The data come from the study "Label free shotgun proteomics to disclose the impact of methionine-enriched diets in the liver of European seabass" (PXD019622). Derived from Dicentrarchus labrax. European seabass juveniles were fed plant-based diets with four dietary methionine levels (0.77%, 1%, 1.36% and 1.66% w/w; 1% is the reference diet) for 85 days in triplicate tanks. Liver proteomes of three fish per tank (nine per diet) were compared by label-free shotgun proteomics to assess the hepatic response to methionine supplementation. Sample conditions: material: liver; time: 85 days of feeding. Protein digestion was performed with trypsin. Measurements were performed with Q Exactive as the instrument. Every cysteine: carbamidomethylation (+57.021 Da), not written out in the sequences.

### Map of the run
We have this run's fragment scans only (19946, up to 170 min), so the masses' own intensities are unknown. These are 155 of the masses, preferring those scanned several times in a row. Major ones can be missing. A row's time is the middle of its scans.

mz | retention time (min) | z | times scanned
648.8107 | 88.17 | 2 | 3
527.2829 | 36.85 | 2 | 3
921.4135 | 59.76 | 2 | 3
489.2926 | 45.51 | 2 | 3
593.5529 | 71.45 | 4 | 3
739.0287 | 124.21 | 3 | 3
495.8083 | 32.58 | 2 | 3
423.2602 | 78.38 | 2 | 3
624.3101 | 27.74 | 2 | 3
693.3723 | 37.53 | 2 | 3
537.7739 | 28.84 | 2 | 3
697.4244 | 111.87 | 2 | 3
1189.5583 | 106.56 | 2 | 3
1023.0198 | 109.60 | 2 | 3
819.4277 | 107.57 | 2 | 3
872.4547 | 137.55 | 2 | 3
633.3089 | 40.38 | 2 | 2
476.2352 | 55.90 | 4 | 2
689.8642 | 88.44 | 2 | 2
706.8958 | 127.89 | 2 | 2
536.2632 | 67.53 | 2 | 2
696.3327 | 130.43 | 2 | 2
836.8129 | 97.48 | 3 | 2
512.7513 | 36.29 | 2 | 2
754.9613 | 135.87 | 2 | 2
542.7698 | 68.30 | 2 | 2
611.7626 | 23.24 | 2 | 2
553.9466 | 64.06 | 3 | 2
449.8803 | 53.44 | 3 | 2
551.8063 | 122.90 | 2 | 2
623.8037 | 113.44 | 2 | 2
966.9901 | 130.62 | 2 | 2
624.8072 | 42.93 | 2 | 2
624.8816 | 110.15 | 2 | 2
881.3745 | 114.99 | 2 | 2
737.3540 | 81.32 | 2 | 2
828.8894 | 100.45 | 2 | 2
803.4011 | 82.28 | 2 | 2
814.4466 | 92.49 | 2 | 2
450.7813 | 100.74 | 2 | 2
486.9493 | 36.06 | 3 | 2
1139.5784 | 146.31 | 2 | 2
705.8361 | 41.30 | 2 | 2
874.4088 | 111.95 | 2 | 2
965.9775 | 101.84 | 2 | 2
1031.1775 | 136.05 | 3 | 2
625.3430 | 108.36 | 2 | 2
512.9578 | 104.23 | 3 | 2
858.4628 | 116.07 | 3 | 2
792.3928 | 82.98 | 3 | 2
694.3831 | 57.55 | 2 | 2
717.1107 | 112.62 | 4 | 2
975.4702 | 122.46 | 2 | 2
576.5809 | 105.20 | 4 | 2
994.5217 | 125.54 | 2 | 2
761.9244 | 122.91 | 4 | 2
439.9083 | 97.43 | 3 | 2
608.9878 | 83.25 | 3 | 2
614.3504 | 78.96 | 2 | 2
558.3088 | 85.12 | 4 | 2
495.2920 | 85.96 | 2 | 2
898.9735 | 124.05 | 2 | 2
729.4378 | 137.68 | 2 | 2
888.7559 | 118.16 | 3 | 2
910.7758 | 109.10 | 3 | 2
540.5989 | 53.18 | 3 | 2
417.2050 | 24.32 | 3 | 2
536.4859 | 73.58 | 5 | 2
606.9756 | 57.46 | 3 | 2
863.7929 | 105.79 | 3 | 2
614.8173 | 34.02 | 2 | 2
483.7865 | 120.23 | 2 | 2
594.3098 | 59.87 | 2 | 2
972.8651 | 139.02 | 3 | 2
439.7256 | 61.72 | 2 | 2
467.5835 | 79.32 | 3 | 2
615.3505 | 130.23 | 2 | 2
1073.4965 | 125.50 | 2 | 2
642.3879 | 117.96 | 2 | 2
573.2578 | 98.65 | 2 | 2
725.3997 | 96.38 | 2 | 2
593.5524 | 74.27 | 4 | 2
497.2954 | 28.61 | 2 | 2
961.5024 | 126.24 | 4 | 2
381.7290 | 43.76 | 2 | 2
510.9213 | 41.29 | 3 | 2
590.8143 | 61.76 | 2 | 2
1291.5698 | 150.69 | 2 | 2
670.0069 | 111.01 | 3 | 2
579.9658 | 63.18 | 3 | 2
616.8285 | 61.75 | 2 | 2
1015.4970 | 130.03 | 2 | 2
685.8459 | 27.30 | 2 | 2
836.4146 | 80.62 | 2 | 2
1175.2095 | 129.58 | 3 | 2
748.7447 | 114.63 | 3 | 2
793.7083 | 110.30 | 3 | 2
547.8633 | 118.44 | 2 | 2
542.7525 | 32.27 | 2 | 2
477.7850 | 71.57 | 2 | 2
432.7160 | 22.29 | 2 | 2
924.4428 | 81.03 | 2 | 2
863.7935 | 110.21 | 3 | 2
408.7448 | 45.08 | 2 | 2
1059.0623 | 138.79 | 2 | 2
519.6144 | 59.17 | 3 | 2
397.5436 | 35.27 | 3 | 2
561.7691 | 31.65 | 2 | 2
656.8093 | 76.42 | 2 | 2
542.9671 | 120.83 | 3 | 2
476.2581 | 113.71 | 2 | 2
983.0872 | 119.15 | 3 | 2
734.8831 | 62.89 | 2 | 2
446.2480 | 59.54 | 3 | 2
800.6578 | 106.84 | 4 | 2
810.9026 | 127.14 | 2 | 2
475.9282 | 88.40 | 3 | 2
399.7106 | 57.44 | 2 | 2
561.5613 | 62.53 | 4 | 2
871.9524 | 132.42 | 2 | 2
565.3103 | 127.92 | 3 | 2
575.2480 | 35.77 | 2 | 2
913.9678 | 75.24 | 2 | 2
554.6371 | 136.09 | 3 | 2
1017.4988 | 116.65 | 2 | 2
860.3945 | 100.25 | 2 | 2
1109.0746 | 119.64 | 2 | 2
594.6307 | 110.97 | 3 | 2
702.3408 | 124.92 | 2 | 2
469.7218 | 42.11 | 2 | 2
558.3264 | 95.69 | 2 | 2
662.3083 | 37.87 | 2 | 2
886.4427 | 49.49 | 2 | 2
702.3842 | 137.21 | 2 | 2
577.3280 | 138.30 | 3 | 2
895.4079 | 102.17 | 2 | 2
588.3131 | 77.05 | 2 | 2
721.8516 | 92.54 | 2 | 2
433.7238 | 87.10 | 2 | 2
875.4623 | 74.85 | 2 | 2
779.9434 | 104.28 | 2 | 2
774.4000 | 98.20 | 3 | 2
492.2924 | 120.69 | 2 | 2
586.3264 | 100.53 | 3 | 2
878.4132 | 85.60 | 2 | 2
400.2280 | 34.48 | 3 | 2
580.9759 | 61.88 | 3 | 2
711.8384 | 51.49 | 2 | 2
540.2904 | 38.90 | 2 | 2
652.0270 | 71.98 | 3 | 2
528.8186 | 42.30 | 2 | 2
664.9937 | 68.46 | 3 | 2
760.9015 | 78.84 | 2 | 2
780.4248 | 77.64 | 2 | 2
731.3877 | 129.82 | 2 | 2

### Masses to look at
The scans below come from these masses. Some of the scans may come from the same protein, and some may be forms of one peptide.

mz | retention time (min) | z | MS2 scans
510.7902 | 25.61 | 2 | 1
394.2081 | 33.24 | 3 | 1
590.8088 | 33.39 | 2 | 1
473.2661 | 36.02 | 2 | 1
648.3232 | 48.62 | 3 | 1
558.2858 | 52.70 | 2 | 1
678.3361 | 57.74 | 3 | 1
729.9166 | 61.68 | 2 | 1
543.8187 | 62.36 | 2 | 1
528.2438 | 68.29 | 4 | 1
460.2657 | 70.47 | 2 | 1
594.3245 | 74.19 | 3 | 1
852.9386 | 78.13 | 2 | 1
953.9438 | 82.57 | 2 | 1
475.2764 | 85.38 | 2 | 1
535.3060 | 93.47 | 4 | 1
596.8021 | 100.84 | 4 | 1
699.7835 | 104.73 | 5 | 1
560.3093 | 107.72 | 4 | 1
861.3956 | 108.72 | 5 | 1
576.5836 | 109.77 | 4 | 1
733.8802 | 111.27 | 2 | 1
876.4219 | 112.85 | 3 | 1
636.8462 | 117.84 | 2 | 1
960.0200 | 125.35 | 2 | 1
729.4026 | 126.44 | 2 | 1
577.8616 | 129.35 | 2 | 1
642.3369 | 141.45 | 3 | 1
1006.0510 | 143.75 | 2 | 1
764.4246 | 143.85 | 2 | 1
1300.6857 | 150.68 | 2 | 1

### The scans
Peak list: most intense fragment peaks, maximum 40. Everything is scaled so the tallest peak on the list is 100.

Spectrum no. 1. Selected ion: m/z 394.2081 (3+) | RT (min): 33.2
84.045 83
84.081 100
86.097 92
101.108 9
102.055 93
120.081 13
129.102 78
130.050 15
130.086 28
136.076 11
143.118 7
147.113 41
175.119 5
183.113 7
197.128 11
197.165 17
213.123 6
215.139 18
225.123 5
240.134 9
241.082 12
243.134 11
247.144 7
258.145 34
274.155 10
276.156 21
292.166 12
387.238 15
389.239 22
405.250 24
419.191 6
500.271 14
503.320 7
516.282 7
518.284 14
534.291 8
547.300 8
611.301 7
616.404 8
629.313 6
Interpretation: KYLEEELEK, 99%
Source protein: Kynureninase (KYNU, A0A8C4ECR1)
Peaks accounted for: imm K-NH3 (84.081), imm E (102.055), imm L/I (86.097), imm E-H2O (84.045), y1-H2O (129.102), y1 (147.113), y2-H2O (258.145), y1-NH3 (130.086), b3 (405.250), y3 (389.239), y2 (276.156), LE-CO internal (215.139), b3-H2O (387.238), y4 (518.284), y4-H2O (500.271), b2 (292.166), imm Y (136.076), LE internal (243.134), b2-H2O (274.155), a1 (101.108), b4 (534.291), b4-H2O (516.282), y5-H2O (629.313), LE-H2O internal (225.123)

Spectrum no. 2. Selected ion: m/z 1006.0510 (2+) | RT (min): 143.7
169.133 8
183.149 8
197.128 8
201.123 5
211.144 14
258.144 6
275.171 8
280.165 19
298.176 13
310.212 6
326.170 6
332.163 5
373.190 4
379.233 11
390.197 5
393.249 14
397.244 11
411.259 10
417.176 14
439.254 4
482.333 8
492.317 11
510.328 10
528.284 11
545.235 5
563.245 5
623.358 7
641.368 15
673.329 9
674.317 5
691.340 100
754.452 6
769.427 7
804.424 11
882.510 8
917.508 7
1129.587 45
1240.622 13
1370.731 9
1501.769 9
Interpretation: LPVTVMLQPDLLPGFDQK, 99%
Source protein: Thioredoxin reductase 1, cytoplasmic (LOC127358961, A0A8P4K6V0)
Peaks accounted for: y6 (691.340), y10 (1129.587), PVT-H2O internal (280.165), b6 (641.368), b4-H2O (393.249), PGFD internal (417.176), b2 (211.144), y11-NH3 (1240.622), PVT internal (298.176), PVTV internal (397.244), b5-H2O (492.317), y7 (804.424), PVTVM internal (528.284), b4 (411.259), b5 (510.328), y13 (1501.769), y12 (1370.731), y6-H2O (673.329), a2 (183.149), y2 (275.171), b8 (882.510), PV internal (197.128), PV-CO internal (169.133), a5 (482.333), b6-H2O (623.358), y8 (917.508), y2-NH3 (258.144), b3 (310.212), b7 (754.452), PDL internal (326.170), PGFDQ internal (545.235), VT internal (201.123), TVM internal (332.163), y3 (390.197), y6-NH3 (674.317), MLQ internal (373.190), PDLL internal (439.254)

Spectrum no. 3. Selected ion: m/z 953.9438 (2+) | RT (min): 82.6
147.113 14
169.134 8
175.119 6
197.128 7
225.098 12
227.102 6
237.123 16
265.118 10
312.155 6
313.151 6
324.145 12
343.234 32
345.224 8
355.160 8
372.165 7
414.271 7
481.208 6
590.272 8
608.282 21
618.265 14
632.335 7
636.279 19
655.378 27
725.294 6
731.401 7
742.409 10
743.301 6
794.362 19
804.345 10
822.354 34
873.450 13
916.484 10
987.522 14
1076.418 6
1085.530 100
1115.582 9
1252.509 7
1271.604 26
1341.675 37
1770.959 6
Interpretation: TYFSHWPDMSPGSAPVK, 99%
Source protein: LA-Hbalpha1 (A0A1L6UZZ9)
Peaks accounted for: y11 (1085.530), b6 (822.354), y3 (343.234), y7 (655.378), y12 (1271.604), a5 (608.282), a6 (794.362), b5 (636.279), a2 (237.123), b5-H2O (618.265), y1 (147.113), y9 (873.450), HW internal (324.145), SH internal (225.098), y8 (742.409), b2 (265.118), b6-H2O (804.345), PV-CO internal (169.134), FSH internal (372.165), b10 (1252.509), y4 (414.271), PV internal (197.128), PGSA internal (313.151), b4-H2O (481.208)

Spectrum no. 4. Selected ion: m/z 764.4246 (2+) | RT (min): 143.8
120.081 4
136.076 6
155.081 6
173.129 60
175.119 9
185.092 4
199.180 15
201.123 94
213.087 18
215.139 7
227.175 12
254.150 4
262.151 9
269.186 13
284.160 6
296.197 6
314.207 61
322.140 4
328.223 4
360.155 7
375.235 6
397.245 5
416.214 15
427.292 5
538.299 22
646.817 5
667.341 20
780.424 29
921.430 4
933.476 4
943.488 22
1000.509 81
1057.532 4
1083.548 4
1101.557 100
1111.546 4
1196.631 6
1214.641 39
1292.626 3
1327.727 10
Interpretation: SLLLTGYLEYLSR, 99%
Source protein: Kynureninase (KYNU, A0A8C4ECR1)
Peaks accounted for: y9 (1101.557), b2 (201.123), y8 (1000.509), b3 (314.207), a2 (173.129), y10 (1214.641), y6 (780.424), y7 (943.488), y4 (538.299), y5 (667.341), LL-CO internal (199.180), LL internal (227.175), y11 (1327.727), y1 (175.119), y2 (262.151), LT internal (215.139), b3-H2O (296.197), imm Y (136.076), y3 (375.235), y10-H2O (1196.631), b4 (427.292), LLT internal (328.223), y9-H2O (1083.548), TGY internal (322.140)

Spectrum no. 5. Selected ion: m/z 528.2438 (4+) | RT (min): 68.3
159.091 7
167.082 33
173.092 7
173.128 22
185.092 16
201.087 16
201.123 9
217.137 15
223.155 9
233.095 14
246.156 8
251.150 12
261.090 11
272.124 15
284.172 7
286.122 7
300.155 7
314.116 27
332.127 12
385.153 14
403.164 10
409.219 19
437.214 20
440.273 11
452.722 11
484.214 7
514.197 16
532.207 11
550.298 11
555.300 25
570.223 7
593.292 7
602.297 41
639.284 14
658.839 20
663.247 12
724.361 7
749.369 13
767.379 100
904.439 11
Interpretation: EMAAEMMIGELHPDDRHK, 99%
Source protein: Cytochrome b5 (cyb5a, A0A8C4NQ54)
Peaks accounted for: y6 (767.379), y10^2 (602.297), b3-H2O (314.116), y4 (555.300), GELH internal (437.214), y11^2 (658.839), b5-H2O (514.197), AE internal (201.087), AAE internal (272.124), b4-H2O (385.153), a2 (233.095), y6-H2O (749.369), LH internal (251.150), b6 (663.247), b3 (332.127), y7^2 (452.722), y7 (904.439), b2 (261.090), b5 (532.207), y3 (440.273), b4 (403.164), LH-CO internal (223.155), y12^2 (724.361), y10-H2O^2 (593.292), AE-CO internal (173.092), IGE internal (300.155), PDDR internal (484.214), y2 (284.172)

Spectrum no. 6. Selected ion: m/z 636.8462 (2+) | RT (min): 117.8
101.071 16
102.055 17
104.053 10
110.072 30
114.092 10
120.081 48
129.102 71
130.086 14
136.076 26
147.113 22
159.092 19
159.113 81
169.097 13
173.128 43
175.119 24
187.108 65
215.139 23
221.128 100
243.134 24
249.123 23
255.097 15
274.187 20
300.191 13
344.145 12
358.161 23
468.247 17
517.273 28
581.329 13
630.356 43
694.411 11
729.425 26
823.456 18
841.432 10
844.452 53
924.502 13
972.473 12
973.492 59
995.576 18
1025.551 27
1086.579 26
Interpretation: SVIEDVINEVR, 99%
Source protein: General transcription factor IIA, 1 (gtf2a1, A0A8P4KTD2)
Peaks accounted for: a2 (159.113), b2 (187.108), y8 (973.492), y7 (844.452), y5 (630.356), y4 (517.273), y9 (1086.579), y6 (729.425), y1 (175.119), IED internal (358.161), y2 (274.187), imm E (102.055), b3 (300.191), b2-H2O (169.097), EDV internal (344.145)

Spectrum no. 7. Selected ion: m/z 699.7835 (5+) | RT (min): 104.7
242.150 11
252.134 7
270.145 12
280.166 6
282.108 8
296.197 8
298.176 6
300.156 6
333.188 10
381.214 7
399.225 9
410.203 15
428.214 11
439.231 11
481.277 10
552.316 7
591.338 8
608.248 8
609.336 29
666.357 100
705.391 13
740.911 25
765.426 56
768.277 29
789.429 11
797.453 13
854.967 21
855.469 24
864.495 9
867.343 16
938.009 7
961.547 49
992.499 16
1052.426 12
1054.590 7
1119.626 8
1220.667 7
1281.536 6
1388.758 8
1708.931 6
Interpretation: VKKPIHLSYDIDAIDPSITPATGTPVVGGLTYR, 90%
Source protein: Arginase (arg1, A0A8C4DTM0)
Peaks accounted for: y6 (666.357), y7 (765.426), y9 (961.547), y5 (609.336), b13^2 (740.911), b15^2 isotope (855.469), b15^2 (854.967), b14^2 (797.453), b12^2 (705.391), TPA internal (270.145), y3 (439.231), PATGT internal (428.214), y9^2 (481.277), PSIT internal (399.225), y8 (864.495), y11 (1119.626), y14 (1388.758), PVV internal (296.197), b10^2 (591.338), y4 (552.316), b17-H2O^2 (938.009), TPA-H2O internal (252.134), y12 (1220.667), b15 (1708.931), PSI internal (298.176), PSI-H2O internal (280.166), IDA internal (300.156)

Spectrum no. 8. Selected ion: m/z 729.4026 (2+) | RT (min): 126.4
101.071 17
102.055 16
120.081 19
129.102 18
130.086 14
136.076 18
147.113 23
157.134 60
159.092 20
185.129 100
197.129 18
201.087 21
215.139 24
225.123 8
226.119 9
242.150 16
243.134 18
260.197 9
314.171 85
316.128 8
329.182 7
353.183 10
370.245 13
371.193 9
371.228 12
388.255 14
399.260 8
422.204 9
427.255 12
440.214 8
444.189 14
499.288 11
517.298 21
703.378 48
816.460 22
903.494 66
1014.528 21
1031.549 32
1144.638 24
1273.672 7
Interpretation: LAELQSLWEQIK, 99%
Source protein: Spectrin beta chain (LOC127373463, A0A8C4NTF0)
Peaks accounted for: b2 (185.129), b3 (314.171), y7 (903.494), a2 (157.134), y5 (703.378), y8 (1031.549), EL-CO internal (215.139), y9 (1144.638), y1 (147.113), y6 (816.460), y8-NH3 (1014.528), y4 (517.298), AE internal (201.087), imm W (159.092), y1-H2O (129.102), EL internal (243.134), imm Q (101.071), LQ internal (242.150), imm E (102.055), WEQ internal (444.189), y3 (388.255), y1-NH3 (130.086), y3-H2O (370.245), b4 (427.255), y3-NH3 (371.228), y4-H2O (499.288), ELQ-H2O internal (353.183), y2 (260.197), ELQ internal (371.193), a4 (399.260), WE internal (316.128), EL-H2O internal (225.123), y10 (1273.672), LQS internal (329.182)

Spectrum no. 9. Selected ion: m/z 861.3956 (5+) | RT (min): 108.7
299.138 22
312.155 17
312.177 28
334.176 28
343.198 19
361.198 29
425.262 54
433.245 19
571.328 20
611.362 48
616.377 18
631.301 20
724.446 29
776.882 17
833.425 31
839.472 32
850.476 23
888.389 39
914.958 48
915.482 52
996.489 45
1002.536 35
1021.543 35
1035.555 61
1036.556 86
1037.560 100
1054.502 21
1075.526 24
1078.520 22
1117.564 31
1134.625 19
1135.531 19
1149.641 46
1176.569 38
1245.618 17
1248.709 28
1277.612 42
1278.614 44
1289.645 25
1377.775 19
Interpretation: KEPLLQDDDIRDNIYYYDEEGGGEDDQDYDLSVLHR, 90%
Source protein: Cadherin-1 (LOC127376287, A0A8C4GTM1)
Peaks accounted for: y3 (425.262), b15^2 (914.958), y5 (611.362), b16^2 (996.489), y16^2 (888.389), y8 (1002.536), y7 (839.472), b14^2 (833.425), y9 (1117.564), y6 (724.446), y2 (312.177), b9 (1054.502), b18^2 (1135.531), y10 (1245.618), b13^2 (776.882)

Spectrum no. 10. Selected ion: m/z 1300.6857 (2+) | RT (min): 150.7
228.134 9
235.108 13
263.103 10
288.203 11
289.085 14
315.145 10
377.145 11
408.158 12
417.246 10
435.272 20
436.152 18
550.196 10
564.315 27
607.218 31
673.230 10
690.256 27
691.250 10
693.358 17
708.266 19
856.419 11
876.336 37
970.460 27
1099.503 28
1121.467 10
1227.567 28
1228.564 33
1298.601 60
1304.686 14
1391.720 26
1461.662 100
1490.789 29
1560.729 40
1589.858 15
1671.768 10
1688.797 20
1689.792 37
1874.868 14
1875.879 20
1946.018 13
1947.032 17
Interpretation: AEVQNLGGELVVSGLDSAMSLIQAAK, 60%
Source protein: Catenin alpha-1 (A0A8C4HTJ5), if the peptide is right
Peaks accounted for: y15 (1490.789), y14 (1391.720), y20 isotope (1947.032), y16 (1589.858), y13 (1304.686), y20 (1946.018), y4 (417.246)

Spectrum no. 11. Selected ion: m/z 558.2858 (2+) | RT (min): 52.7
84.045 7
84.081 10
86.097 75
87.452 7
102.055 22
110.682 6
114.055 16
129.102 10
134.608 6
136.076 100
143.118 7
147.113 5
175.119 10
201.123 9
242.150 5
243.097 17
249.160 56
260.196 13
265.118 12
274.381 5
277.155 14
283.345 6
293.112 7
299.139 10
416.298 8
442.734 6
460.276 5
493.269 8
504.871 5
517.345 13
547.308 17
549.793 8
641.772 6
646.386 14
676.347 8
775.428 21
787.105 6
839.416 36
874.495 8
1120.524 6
Interpretation: LYYESAELK, 99%
Source protein: Phosphorylase b kinase regulatory subunit (phka1a, A0A8C4HTU6)
Peaks accounted for: imm Y (136.076), imm L/I (86.097), a2 (249.160), y7 (839.416), imm E (102.055), y5 (547.308), b2 (277.155), y2 (260.196), YE-CO internal (265.118), imm K-NH3 (84.081), y1-H2O (129.102), y6 (676.347), imm E-H2O (84.045), YE internal (293.112), y4 (460.276), y1 (147.113)

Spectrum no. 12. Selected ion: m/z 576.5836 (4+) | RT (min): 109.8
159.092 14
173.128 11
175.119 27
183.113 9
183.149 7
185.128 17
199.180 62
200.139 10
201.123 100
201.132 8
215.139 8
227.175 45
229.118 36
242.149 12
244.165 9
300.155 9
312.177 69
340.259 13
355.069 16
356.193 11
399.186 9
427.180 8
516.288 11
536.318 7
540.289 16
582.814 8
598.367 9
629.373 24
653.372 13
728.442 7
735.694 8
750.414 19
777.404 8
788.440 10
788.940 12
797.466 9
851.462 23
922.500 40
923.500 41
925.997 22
Interpretation: ILLLSSTGQLLHVIGGPESGRR, 70%; alternatively LALQNIASM(ox)VRPGGILIIDHR, 20%
More than one peptide fits the precursor and some of the fragments.
Source protein: NHL repeat-containing protein 2 (A0A8C4DE57), if the peptide is right
Peaks accounted for under the best match: a2 (199.180), b2 (227.175), y1 (175.119), y18^2 (925.997), b3 (340.259), y15^2 isotope (788.940), y15^2 (788.440), y11^2 (582.814)

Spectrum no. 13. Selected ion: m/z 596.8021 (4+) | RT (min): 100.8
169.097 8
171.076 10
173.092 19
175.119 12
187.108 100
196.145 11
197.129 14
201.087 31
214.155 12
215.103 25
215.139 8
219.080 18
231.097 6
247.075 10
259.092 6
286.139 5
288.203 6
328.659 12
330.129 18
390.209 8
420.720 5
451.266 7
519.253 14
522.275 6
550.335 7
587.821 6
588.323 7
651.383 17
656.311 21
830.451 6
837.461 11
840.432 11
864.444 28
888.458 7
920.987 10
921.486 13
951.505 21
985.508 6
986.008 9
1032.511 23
Interpretation: DVAEEIGSYRPVIDALHEQSR, 99%
Source protein: Spectrin beta chain (LOC127373463, A0A8C4NTF0)
Peaks accounted for: a2 (187.108), AE internal (201.087), y15^2 (864.444), b2 (215.103), y5 (656.311), AE-CO internal (173.092), AEE internal (330.129), y4 (519.253), PV internal (197.129), y16^2 isotope (921.486), y5^2 (328.659), y1 (175.119), y7 (840.432), y16^2 (920.987), y17^2 isotope (986.008), y3 (390.209), EE internal (259.092), y17^2 (985.508), EE-CO internal (231.097), b3 (286.139), y7^2 (420.720)
Probably co-isolated: QINWTVLYR, charge 2, m/z 596.83; its peaks: y3 (451.266), y4 (550.335), y5 (651.383), y6 (837.461), y7 (951.505)

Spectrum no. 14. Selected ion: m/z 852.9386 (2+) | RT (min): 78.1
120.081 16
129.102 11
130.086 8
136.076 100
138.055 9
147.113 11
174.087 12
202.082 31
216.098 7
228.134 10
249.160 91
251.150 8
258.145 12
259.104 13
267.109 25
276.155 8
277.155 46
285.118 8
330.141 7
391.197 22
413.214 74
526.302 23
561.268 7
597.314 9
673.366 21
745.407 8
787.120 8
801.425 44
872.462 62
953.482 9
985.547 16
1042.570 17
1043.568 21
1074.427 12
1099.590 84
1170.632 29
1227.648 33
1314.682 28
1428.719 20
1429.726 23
Interpretation: YLNSGAGGLAGAFIHEK, 99%
Source protein: Kynureninase (KYNU, A0A8C4ECR1)
Peaks accounted for: imm Y (136.076), a2 (249.160), y11 (1099.590), y3 (413.214), y8 (872.462), b2 (277.155), y7 (801.425), y13 (1227.648), NS internal (202.082), y12 (1170.632), y14 (1314.682), HE internal (267.109), b15 (1429.726), y4 (526.302), b3 (391.197), y10 isotope (1043.568), y5 (673.366), y15 (1428.719), y10 (1042.570), y9 (985.547), imm F (120.081), NSG internal (259.104), y2-H2O (258.145), NS-CO internal (174.087), y1-H2O (129.102), y1 (147.113), LN internal (228.134), y2 (276.155), IH internal (251.150), y1-NH3 (130.086), SGA internal (216.098), NSGA internal (330.141)

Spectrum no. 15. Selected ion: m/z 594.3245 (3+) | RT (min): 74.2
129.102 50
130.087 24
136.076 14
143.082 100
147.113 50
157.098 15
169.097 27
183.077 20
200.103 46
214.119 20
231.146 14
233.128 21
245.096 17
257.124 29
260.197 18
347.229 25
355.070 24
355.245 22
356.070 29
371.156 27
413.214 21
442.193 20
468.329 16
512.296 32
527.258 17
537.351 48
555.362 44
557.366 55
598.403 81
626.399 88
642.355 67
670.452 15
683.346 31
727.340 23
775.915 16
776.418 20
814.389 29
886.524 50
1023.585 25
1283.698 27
Interpretation: AAAQGVPYHSELPISLK, 99%
Source protein: a variant or close relative of Spectrin beta chain (LOC127373463, A0A8C4NTF0)
Peaks accounted for: b2 (143.082), y11^2 (642.355), y5 (557.366), y8 (886.524), y1-H2O (129.102), y1 (147.113), AQ internal (200.103), y9^2 (512.296), AQG internal (257.124), y11 (1283.698), y9 (1023.585), y3 (347.229), y1-NH3 (130.087), PYHSEL internal (727.340), y14-NH3^2 isotope (776.418), b3 (214.119), y2 (260.197), y14-NH3^2 (775.915), y6 (670.452), GV internal (157.098), imm Y (136.076)
Probably co-isolated: RVVISAPSADAPM(ox)FVMGVNHEK, charge 4, m/z 593.55; its peaks: b3 (355.245), y3 (413.214), b4 (468.329), y4 (527.258), b5 (555.362), b6 (626.399), y6 (683.346), y7 (814.389)

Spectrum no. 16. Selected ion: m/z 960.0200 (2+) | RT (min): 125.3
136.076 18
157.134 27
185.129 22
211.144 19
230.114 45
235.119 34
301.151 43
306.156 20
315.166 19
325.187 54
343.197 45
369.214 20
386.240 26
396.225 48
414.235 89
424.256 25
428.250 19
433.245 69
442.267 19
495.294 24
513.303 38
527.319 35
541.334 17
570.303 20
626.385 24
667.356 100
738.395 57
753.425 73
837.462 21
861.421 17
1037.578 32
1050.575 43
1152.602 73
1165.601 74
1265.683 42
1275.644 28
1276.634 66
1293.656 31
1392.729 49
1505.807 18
Interpretation: no confident match

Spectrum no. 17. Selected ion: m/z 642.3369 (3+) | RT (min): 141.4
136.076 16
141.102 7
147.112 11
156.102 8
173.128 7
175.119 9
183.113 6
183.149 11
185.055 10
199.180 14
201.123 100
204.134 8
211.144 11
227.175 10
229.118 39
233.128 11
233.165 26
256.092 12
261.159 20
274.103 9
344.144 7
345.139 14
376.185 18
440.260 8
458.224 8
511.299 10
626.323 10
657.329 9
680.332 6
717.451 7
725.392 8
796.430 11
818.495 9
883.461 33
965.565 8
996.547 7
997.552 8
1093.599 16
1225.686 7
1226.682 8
Interpretation: DIFLLDDPLSAVDAHVGK, 99%
Source protein: ATP-binding cassette sub-family C member 5 (abcc12, A0A8P4GDD4)
Peaks accounted for: a2 (201.123), b2 (229.118), y9 (883.461), IF-CO internal (233.165), IF internal (261.159), b3 (376.185), y11 (1093.599), LL-CO internal (199.180), PL internal (211.144), PL-CO internal (183.149), y1 (147.112), y8 (796.430), y6 (626.323), y5 (511.299), LL internal (227.175), y10 isotope (997.552), y7 (725.392), y4 (440.260), y2 (204.134), LDD internal (344.144), y10 (996.547)

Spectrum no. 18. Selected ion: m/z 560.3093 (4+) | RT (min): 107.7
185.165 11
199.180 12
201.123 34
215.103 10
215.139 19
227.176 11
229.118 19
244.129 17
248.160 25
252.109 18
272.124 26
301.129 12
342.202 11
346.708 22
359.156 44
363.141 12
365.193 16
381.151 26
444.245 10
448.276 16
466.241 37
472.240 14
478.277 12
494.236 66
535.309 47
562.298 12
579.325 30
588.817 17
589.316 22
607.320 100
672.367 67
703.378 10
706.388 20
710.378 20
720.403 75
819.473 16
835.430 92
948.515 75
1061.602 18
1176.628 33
Interpretation: IENHLLVSGVDILYHSSLTK, 99%
Source protein: Thioredoxin reductase 1, cytoplasmic (LOC127358961, A0A8P4K6V0)
Peaks accounted for: b5 (607.320), y7 (835.430), b6 (720.403), y8 (948.515), y6 (672.367), b4 (494.236), y5 (535.309), SGVD internal (359.156), a4 (466.241), SL internal (201.123), y10 (1176.628), a5 (579.325), ENH internal (381.151), GVD internal (272.124), y2 (248.160), b11^2 (589.316), y13^2 (710.378), a2 (215.139), DI internal (229.118), y9 (1061.602), NH internal (252.109), VSG internal (244.129), y10^2 (588.817), NHL internal (365.193), y4 (448.276), b7 (819.473), ENH-H2O internal (363.141), NHLL internal (478.277), YH internal (301.129), LL-CO internal (199.180), LL internal (227.176), DIL internal (342.202), b6-NH3 (703.378), VD internal (215.103)

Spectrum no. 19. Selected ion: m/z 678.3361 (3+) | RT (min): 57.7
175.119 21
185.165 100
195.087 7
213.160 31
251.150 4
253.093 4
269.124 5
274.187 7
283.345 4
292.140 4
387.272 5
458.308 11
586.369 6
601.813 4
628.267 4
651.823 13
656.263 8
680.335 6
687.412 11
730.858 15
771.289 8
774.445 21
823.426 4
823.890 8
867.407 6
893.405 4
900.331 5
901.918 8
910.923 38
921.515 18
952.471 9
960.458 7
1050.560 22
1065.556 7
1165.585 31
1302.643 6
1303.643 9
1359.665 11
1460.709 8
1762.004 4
Interpretation: IVSSGETGHDEFSTQALVR, 99%
Source protein: a variant or close relative of Spectrin beta chain (LOC127373463, A0A8C4NTF0)
Peaks accounted for: a2 (185.165), y17^2 (910.923), b2 (213.160), y10 (1165.585), y9 (1050.560), y7 (774.445), y1 (175.119), y8 (921.515), y13^2 (730.858), y11^2 (651.823), y6 (687.412), y4 (458.308), y12 (1359.665), y11 isotope (1303.643), y17-H2O^2 (901.918), y15^2 (823.890), y13 (1460.709), y18^2 (960.458), y2 (274.187), GH internal (195.087), y12^2 (680.335), y11 (1302.643), y16^2 (867.407), y5 (586.369), y3 (387.272), HD internal (253.093)

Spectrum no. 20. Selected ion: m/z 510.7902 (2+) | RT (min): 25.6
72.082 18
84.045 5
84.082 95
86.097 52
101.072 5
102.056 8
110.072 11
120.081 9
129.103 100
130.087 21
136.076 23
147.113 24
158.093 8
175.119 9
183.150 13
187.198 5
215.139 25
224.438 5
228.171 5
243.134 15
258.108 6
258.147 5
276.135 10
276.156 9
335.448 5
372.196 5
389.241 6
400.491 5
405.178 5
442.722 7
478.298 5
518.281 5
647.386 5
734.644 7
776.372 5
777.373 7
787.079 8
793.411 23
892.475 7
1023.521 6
Interpretation: KVFQELEK, 99%
Source protein: Kynureninase (KYNU, A0A8C4ECR1)
Peaks accounted for: y1-H2O (129.103), imm K-NH3 (84.082), imm L/I (86.097), y1 (147.113), y6 (793.411), y1-NH3 (130.087), imm V (72.082), y2 (276.156), imm F (120.081), imm E (102.056), y7 (892.475), y3 (389.241), imm E-H2O (84.045), y2-H2O (258.147), y4 (518.281), FQE internal (405.178), b2 (228.171), imm Q (101.072)

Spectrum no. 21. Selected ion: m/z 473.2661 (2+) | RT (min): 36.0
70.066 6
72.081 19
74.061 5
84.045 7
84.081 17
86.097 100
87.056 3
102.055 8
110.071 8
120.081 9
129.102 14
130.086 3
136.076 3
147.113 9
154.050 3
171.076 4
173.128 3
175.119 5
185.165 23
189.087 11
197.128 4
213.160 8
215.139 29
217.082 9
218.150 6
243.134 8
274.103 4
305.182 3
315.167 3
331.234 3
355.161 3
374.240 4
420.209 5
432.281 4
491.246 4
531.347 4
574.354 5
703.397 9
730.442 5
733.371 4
Interpretation: LEGDVTLAK, 99%
Source protein: Pleckstrin homology domain containing A5 (LOC127352755, A0A8C4HL15)
Peaks accounted for: imm L/I (86.097), a2 (215.139), imm V (72.081), imm K-NH3 (84.081), y1-H2O (129.102), y7 (703.397), y1 (147.113), b2 (243.134), imm E (102.055), imm E-H2O (84.045), y2 (218.150), imm T (74.061), y4 (432.281), y5 (531.347), y1-NH3 (130.086), y3 (331.234)

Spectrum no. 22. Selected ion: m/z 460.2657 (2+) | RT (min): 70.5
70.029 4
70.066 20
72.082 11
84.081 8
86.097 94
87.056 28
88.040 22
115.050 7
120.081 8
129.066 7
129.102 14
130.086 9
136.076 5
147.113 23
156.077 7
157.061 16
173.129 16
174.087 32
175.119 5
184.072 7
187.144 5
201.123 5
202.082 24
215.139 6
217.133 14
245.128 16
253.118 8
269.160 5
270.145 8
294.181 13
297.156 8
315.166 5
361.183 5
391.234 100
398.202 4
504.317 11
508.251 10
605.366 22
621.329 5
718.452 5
Interpretation: NSITIPFK, 99%
Source protein: Purine-rich element binding protein Bb (purbb, A0A8P4K3N0)
Peaks accounted for: y3 (391.234), imm L/I (86.097), a2 (174.087), a1 (87.056), b2 (202.082), y1 (147.113), y5 (605.366), imm P (70.066), SI-CO internal (173.129), PF internal (245.128), PF-CO internal (217.133), y1-H2O (129.102), y2 (294.181), y4 (504.317), y1-NH3 (130.086), imm K-NH3 (84.081), b3-H2O (297.156), imm F (120.081), b2-H2O (184.072), IT internal (215.139), b3 (315.166), y6 (718.452), IT-CO internal (187.144), SI internal (201.123), b4-H2O (398.202)

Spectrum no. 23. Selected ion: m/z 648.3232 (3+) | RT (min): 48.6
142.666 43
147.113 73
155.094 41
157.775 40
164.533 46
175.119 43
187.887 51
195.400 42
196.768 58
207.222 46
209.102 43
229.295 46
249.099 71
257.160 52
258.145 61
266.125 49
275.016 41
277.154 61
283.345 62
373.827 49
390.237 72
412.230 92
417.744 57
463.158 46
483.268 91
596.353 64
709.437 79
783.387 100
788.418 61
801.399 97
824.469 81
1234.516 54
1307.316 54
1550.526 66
Interpretation: KVEELDSACSDLLAHQK, 90%
Source protein: Phosphorylase b kinase regulatory subunit (phka1a, A0A8C4HTU6)
Peaks accounted for: b7-H2O (783.387), b7 (801.399), y3 (412.230), y4 (483.268), y7 (824.469), y6 (709.437), y1 (147.113), y5 (596.353), y2-NH3 (258.145), b11 (1234.516), y2-H2O (257.160)

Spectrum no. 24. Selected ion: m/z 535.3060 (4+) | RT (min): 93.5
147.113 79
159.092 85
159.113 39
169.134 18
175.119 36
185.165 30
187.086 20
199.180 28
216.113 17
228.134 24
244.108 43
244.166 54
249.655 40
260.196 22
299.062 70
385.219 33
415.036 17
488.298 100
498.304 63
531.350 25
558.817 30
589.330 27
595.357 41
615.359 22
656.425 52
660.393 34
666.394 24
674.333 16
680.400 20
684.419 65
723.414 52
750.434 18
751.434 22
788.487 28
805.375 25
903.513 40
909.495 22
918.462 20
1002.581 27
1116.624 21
Interpretation: IIRDPAGWLNVDKETGLIK, 99%
Source protein: Cadherin-1 (LOC127376287, A0A8C4GTM1)
Peaks accounted for: imm W (159.092), y1 (147.113), b4 (498.304), b7 (723.414), GW internal (244.108), b5 (595.357), b4^2 (249.655), y8 (903.513), y6 (660.393), IRD internal (385.219), y10^2 (558.817), a2 (199.180), y7 (788.487), y9 (1002.581), y5 (531.350), LN internal (228.134), b6 (666.394), y11^2 (615.359), y2 (260.196), b8 (909.495), y10 (1116.624), GW-CO internal (216.113)

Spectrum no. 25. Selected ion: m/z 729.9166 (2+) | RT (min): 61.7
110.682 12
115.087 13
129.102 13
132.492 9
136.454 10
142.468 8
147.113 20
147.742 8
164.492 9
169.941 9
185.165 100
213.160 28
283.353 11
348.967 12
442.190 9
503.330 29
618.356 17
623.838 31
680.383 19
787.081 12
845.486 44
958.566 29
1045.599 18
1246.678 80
Interpretation: VLGGSSLNLDSIRK, 99%
Source protein: Thioredoxin reductase 1, cytoplasmic (LOC127358961, A0A8P4K6V0)
Peaks accounted for: a2 (185.165), y12 (1246.678), y7 (845.486), y12^2 (623.838), y4 (503.330), y8 (958.566), b2 (213.160), y1 (147.113), y13^2 (680.383), y9 (1045.599), y5 (618.356), y1-H2O (129.102)

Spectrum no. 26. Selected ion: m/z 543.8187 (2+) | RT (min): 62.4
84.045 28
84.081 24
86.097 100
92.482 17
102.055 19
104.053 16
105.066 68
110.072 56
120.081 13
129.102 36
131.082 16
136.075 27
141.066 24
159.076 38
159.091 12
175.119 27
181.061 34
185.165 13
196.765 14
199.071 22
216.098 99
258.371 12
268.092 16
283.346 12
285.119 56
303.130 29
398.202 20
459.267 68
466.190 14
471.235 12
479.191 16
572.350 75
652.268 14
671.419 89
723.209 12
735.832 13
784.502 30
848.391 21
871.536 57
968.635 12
Interpretation: SQSIVLGLNR, 99%
Source protein: Glutathione synthetase (gss, A0A8C4F825)
Peaks accounted for: imm L/I (86.097), b2 (216.098), y6 (671.419), y5 (572.350), y4 (459.267), y8 (871.536), b3-H2O (285.119), y7 (784.502), b3 (303.130), imm Q-NH3 (84.045), y1 (175.119), b2-NH3 (199.071), b4-H2O (398.202)

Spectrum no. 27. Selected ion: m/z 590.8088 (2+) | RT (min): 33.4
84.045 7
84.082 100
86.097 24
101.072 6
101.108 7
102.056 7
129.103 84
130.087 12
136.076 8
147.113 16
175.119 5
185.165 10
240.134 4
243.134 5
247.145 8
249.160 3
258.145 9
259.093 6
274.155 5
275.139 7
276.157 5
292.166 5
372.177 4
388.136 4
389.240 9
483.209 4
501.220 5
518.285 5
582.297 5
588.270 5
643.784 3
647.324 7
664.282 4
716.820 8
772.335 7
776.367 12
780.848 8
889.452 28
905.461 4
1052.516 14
The same neutral mass as scan 1, in a different charge state and at about the same time. Recurring here: scan 1's b2, y1, y2, y3 and y4.
Interpretation: KYLEEELEK, 99%
Source protein: Kynureninase (KYNU, A0A8C4ECR1)
Peaks accounted for: imm K-NH3 (84.082), y1-H2O (129.103), y7 (889.452), imm L/I (86.097), y1 (147.113), y8 (1052.516), y1-NH3 (130.087), y6 (776.367), y2-H2O (258.145), y3 (389.240), imm Y (136.076), imm E (102.056), imm E-H2O (84.045), y5 (647.324), a1 (101.108), b2-NH3 (275.139), y4 (518.285), LEEE internal (501.220), precursor-NH3^2 (582.297), b2-H2O (274.155), y2 (276.157), b2 (292.166), EEE internal (388.136), LEE internal (372.177), b7 (905.461)

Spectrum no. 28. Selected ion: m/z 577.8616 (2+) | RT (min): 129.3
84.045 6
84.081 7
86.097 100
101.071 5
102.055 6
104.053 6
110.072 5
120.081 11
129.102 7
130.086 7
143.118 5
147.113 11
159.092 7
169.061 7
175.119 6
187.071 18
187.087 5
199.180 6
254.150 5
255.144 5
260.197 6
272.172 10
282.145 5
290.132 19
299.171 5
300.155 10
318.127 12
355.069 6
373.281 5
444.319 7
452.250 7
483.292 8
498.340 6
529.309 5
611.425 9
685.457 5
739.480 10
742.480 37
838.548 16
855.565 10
Interpretation: EGLLGLQALLK, 99%
Source protein: Cytoplasmic linker associated protein 2 (clasp2, A0A8C4FEC9)
Peaks accounted for: imm L/I (86.097), y7 (742.480), b2 (187.071), y1 (147.113), b3 (300.155), y8 (855.565), y4 (444.319), b2-H2O (169.061), y1-H2O (129.102), y1-NH3 (130.086), imm K-NH3 (84.081), b5-H2O (452.250), a1 (102.055), y2 (260.197), imm E-H2O (84.045), y3 (373.281), b3-H2O (282.145), GLQ internal (299.171), y6 (685.457), imm Q (101.071)

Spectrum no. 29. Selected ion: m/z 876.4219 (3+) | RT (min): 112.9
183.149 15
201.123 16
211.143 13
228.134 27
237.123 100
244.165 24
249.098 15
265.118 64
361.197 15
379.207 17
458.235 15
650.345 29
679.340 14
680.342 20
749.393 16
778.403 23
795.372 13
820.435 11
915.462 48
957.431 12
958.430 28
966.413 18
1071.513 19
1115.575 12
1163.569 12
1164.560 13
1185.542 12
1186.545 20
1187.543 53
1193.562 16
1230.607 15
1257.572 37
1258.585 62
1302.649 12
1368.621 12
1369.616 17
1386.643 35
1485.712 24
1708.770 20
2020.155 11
Interpretation: HQILEQAVEDYADTVHQLSSTSR, 90%
Source protein: Spectrin beta chain (LOC127373463, A0A8C4NTF0)
Peaks accounted for: y8 (915.462), y6 (650.345), y7 (778.403), y15 (1708.770), b3 (379.207), b6 (749.393), b2-NH3 (249.098), y8^2 (458.235), y11 (1230.607), b3-H2O (361.197), b10 (1163.569), y10 (1115.575), b7 (820.435)

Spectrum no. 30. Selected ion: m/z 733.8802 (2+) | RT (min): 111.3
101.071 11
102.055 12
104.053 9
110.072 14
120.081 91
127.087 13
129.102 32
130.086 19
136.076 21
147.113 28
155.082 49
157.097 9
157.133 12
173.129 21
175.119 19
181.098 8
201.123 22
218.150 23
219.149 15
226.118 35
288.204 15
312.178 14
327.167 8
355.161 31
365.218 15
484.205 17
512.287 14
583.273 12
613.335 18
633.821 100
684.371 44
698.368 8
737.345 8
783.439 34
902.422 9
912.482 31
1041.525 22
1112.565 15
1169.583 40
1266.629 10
Interpretation: LSPGAEEVATFFAK, 99%
Source protein: DNA topoisomerase I (top1a, A0A8C4DXE0)
Peaks accounted for: y12^2 (633.821), imm F (120.081), PG internal (155.082), y6 (684.371), y11 (1169.583), PGA internal (226.118), y7 (783.439), y1-H2O (129.102), PGAE internal (355.161), y8 (912.482), y1 (147.113), y2 (218.150), y9 (1041.525), b2 (201.123), a2 (173.129), y1-NH3 (130.086), y5 (613.335), PGAEE internal (484.205), y3 (365.218), y10 (1112.565), y4 (512.287), PG-CO internal (127.087), imm E (102.055), PGAEEV internal (583.273), y12 (1266.629)

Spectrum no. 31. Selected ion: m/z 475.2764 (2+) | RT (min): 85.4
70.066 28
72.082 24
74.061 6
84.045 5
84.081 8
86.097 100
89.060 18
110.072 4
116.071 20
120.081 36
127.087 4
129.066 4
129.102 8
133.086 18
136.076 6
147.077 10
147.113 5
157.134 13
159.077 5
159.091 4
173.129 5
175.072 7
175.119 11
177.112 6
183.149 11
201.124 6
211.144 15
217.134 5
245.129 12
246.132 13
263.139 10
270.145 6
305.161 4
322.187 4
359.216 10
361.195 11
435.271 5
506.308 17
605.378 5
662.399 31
Interpretation: SSLGVALFR, 99%
Source protein: ATP-binding cassette sub-family C member 5 (abcc12, A0A8P4GDD4)
Peaks accounted for: imm L/I (86.097), imm F (120.081), y6 (662.399), imm V (72.082), y4 (506.308), y1 (175.119), a2 (147.077), b2 (175.072), b3-H2O (270.145), SL internal (201.124), y5 (605.378), SL-CO internal (173.129), y3 (435.271), y2-NH3 (305.161), y2 (322.187)

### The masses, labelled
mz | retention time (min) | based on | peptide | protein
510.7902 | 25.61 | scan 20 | KVFQELEK | KYNU
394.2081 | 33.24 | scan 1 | KYLEEELEK | KYNU
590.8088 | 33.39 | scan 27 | KYLEEELEK | KYNU
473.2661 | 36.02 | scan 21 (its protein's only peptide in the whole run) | LEGDVTLAK | Pleckstrin homology domain containing A5 (A0A8C4HL15) (rests on one peptide)
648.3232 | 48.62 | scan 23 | KVEELDSACSDLLAHQK | phka1a
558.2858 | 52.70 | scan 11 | LYYESAELK | phka1a
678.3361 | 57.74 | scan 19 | IVSSGETGHDEFSTQALVR | a variant or close relative of Spectrin beta chain (A0A8C4NTF0)
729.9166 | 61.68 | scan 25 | VLGGSSLNLDSIRK | Thioredoxin reductase 1, cytoplasmic (A0A8P4K6V0)
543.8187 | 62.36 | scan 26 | SQSIVLGLNR | gss
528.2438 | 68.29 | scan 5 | EMAAEMMIGELHPDDRHK | cyb5a
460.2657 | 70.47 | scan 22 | NSITIPFK | purbb
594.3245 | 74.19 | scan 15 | AAAQGVPYHSELPISLK | a variant or close relative of Spectrin beta chain (A0A8C4NTF0)
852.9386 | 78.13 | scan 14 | YLNSGAGGLAGAFIHEK | KYNU
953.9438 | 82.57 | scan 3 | TYFSHWPDMSPGSAPVK | LA-Hbalpha1 (A0A1L6UZZ9)
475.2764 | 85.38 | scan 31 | SSLGVALFR | abcc12
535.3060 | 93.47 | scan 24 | IIRDPAGWLNVDKETGLIK | Cadherin-1 (A0A8C4GTM1)
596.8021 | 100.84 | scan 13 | DVAEEIGSYRPVIDALHEQSR | Spectrin beta chain (A0A8C4NTF0)
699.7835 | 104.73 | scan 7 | VKKPIHLSYDIDAIDPSITPATGTPVVGGLTYR | arg1
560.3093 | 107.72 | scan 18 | IENHLLVSGVDILYHSSLTK | Thioredoxin reductase 1, cytoplasmic (A0A8P4K6V0)
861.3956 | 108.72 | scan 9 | KEPLLQDDDIRDNIYYYDEEGGGEDDQDYDLSVLHR | Cadherin-1 (A0A8C4GTM1)
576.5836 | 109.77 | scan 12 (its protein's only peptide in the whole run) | ILLLSSTGQLLHVIGGPESGRR (uncertain) | NHL repeat-containing protein 2 (A0A8C4DE57), if the peptide is right (rests on one peptide)
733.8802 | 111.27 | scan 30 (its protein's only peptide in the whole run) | LSPGAEEVATFFAK | top1a (rests on one peptide)
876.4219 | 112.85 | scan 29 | HQILEQAVEDYADTVHQLSSTSR | Spectrin beta chain (A0A8C4NTF0)
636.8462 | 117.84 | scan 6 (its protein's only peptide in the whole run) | SVIEDVINEVR | gtf2a1 (rests on one peptide)
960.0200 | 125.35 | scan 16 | no label | -
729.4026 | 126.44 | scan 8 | LAELQSLWEQIK | Spectrin beta chain (A0A8C4NTF0)
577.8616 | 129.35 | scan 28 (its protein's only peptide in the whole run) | EGLLGLQALLK | clasp2 (rests on one peptide)
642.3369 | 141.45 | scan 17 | DIFLLDDPLSAVDAHVGK | abcc12
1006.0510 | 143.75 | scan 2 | LPVTVMLQPDLLPGFDQK | Thioredoxin reductase 1, cytoplasmic (A0A8P4K6V0)
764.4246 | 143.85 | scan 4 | SLLLTGYLEYLSR | KYNU
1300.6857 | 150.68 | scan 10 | AEVQNLGGELVVSGLDSAMSLIQAAK (uncertain) | Catenin alpha-1 (A0A8C4HTJ5), if the peptide is right

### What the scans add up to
- Scans 1, 4, 14, 20 and 27: 4 peptides of Kynureninase (KYNU, A0A8C4ECR1). These scans cover residues 85-93, 277-293, 361-373 and 413-420 of its 469 residues.
- Scans 2, 18 and 25: 3 peptides of Thioredoxin reductase 1, cytoplasmic (LOC127358961, A0A8P4K6V0). These scans cover residues 64-77, 223-240 and 245-264 of its 522 residues.
- Scans 8, 13, 15, 19 and 29: 5 peptides of Spectrin beta chain (LOC127373463, A0A8C4NTF0) or of its close relatives.
- Scans 9 and 24: 2 peptides of Cadherin-1 (LOC127376287, A0A8C4GTM1). These scans cover residues 546-564 and 756-791 of its 900 residues.
- Scans 11 and 23: 2 peptides of Phosphorylase b kinase regulatory subunit (phka1a, A0A8C4HTU6). These scans cover residues 311-319 and 832-848 of its 1276 residues.
- Scans 17 and 31: 2 peptides of ATP-binding cassette sub-family C member 5 (abcc12, A0A8P4GDD4). These scans cover residues 668-685 and 1206-1214 of its 1406 residues.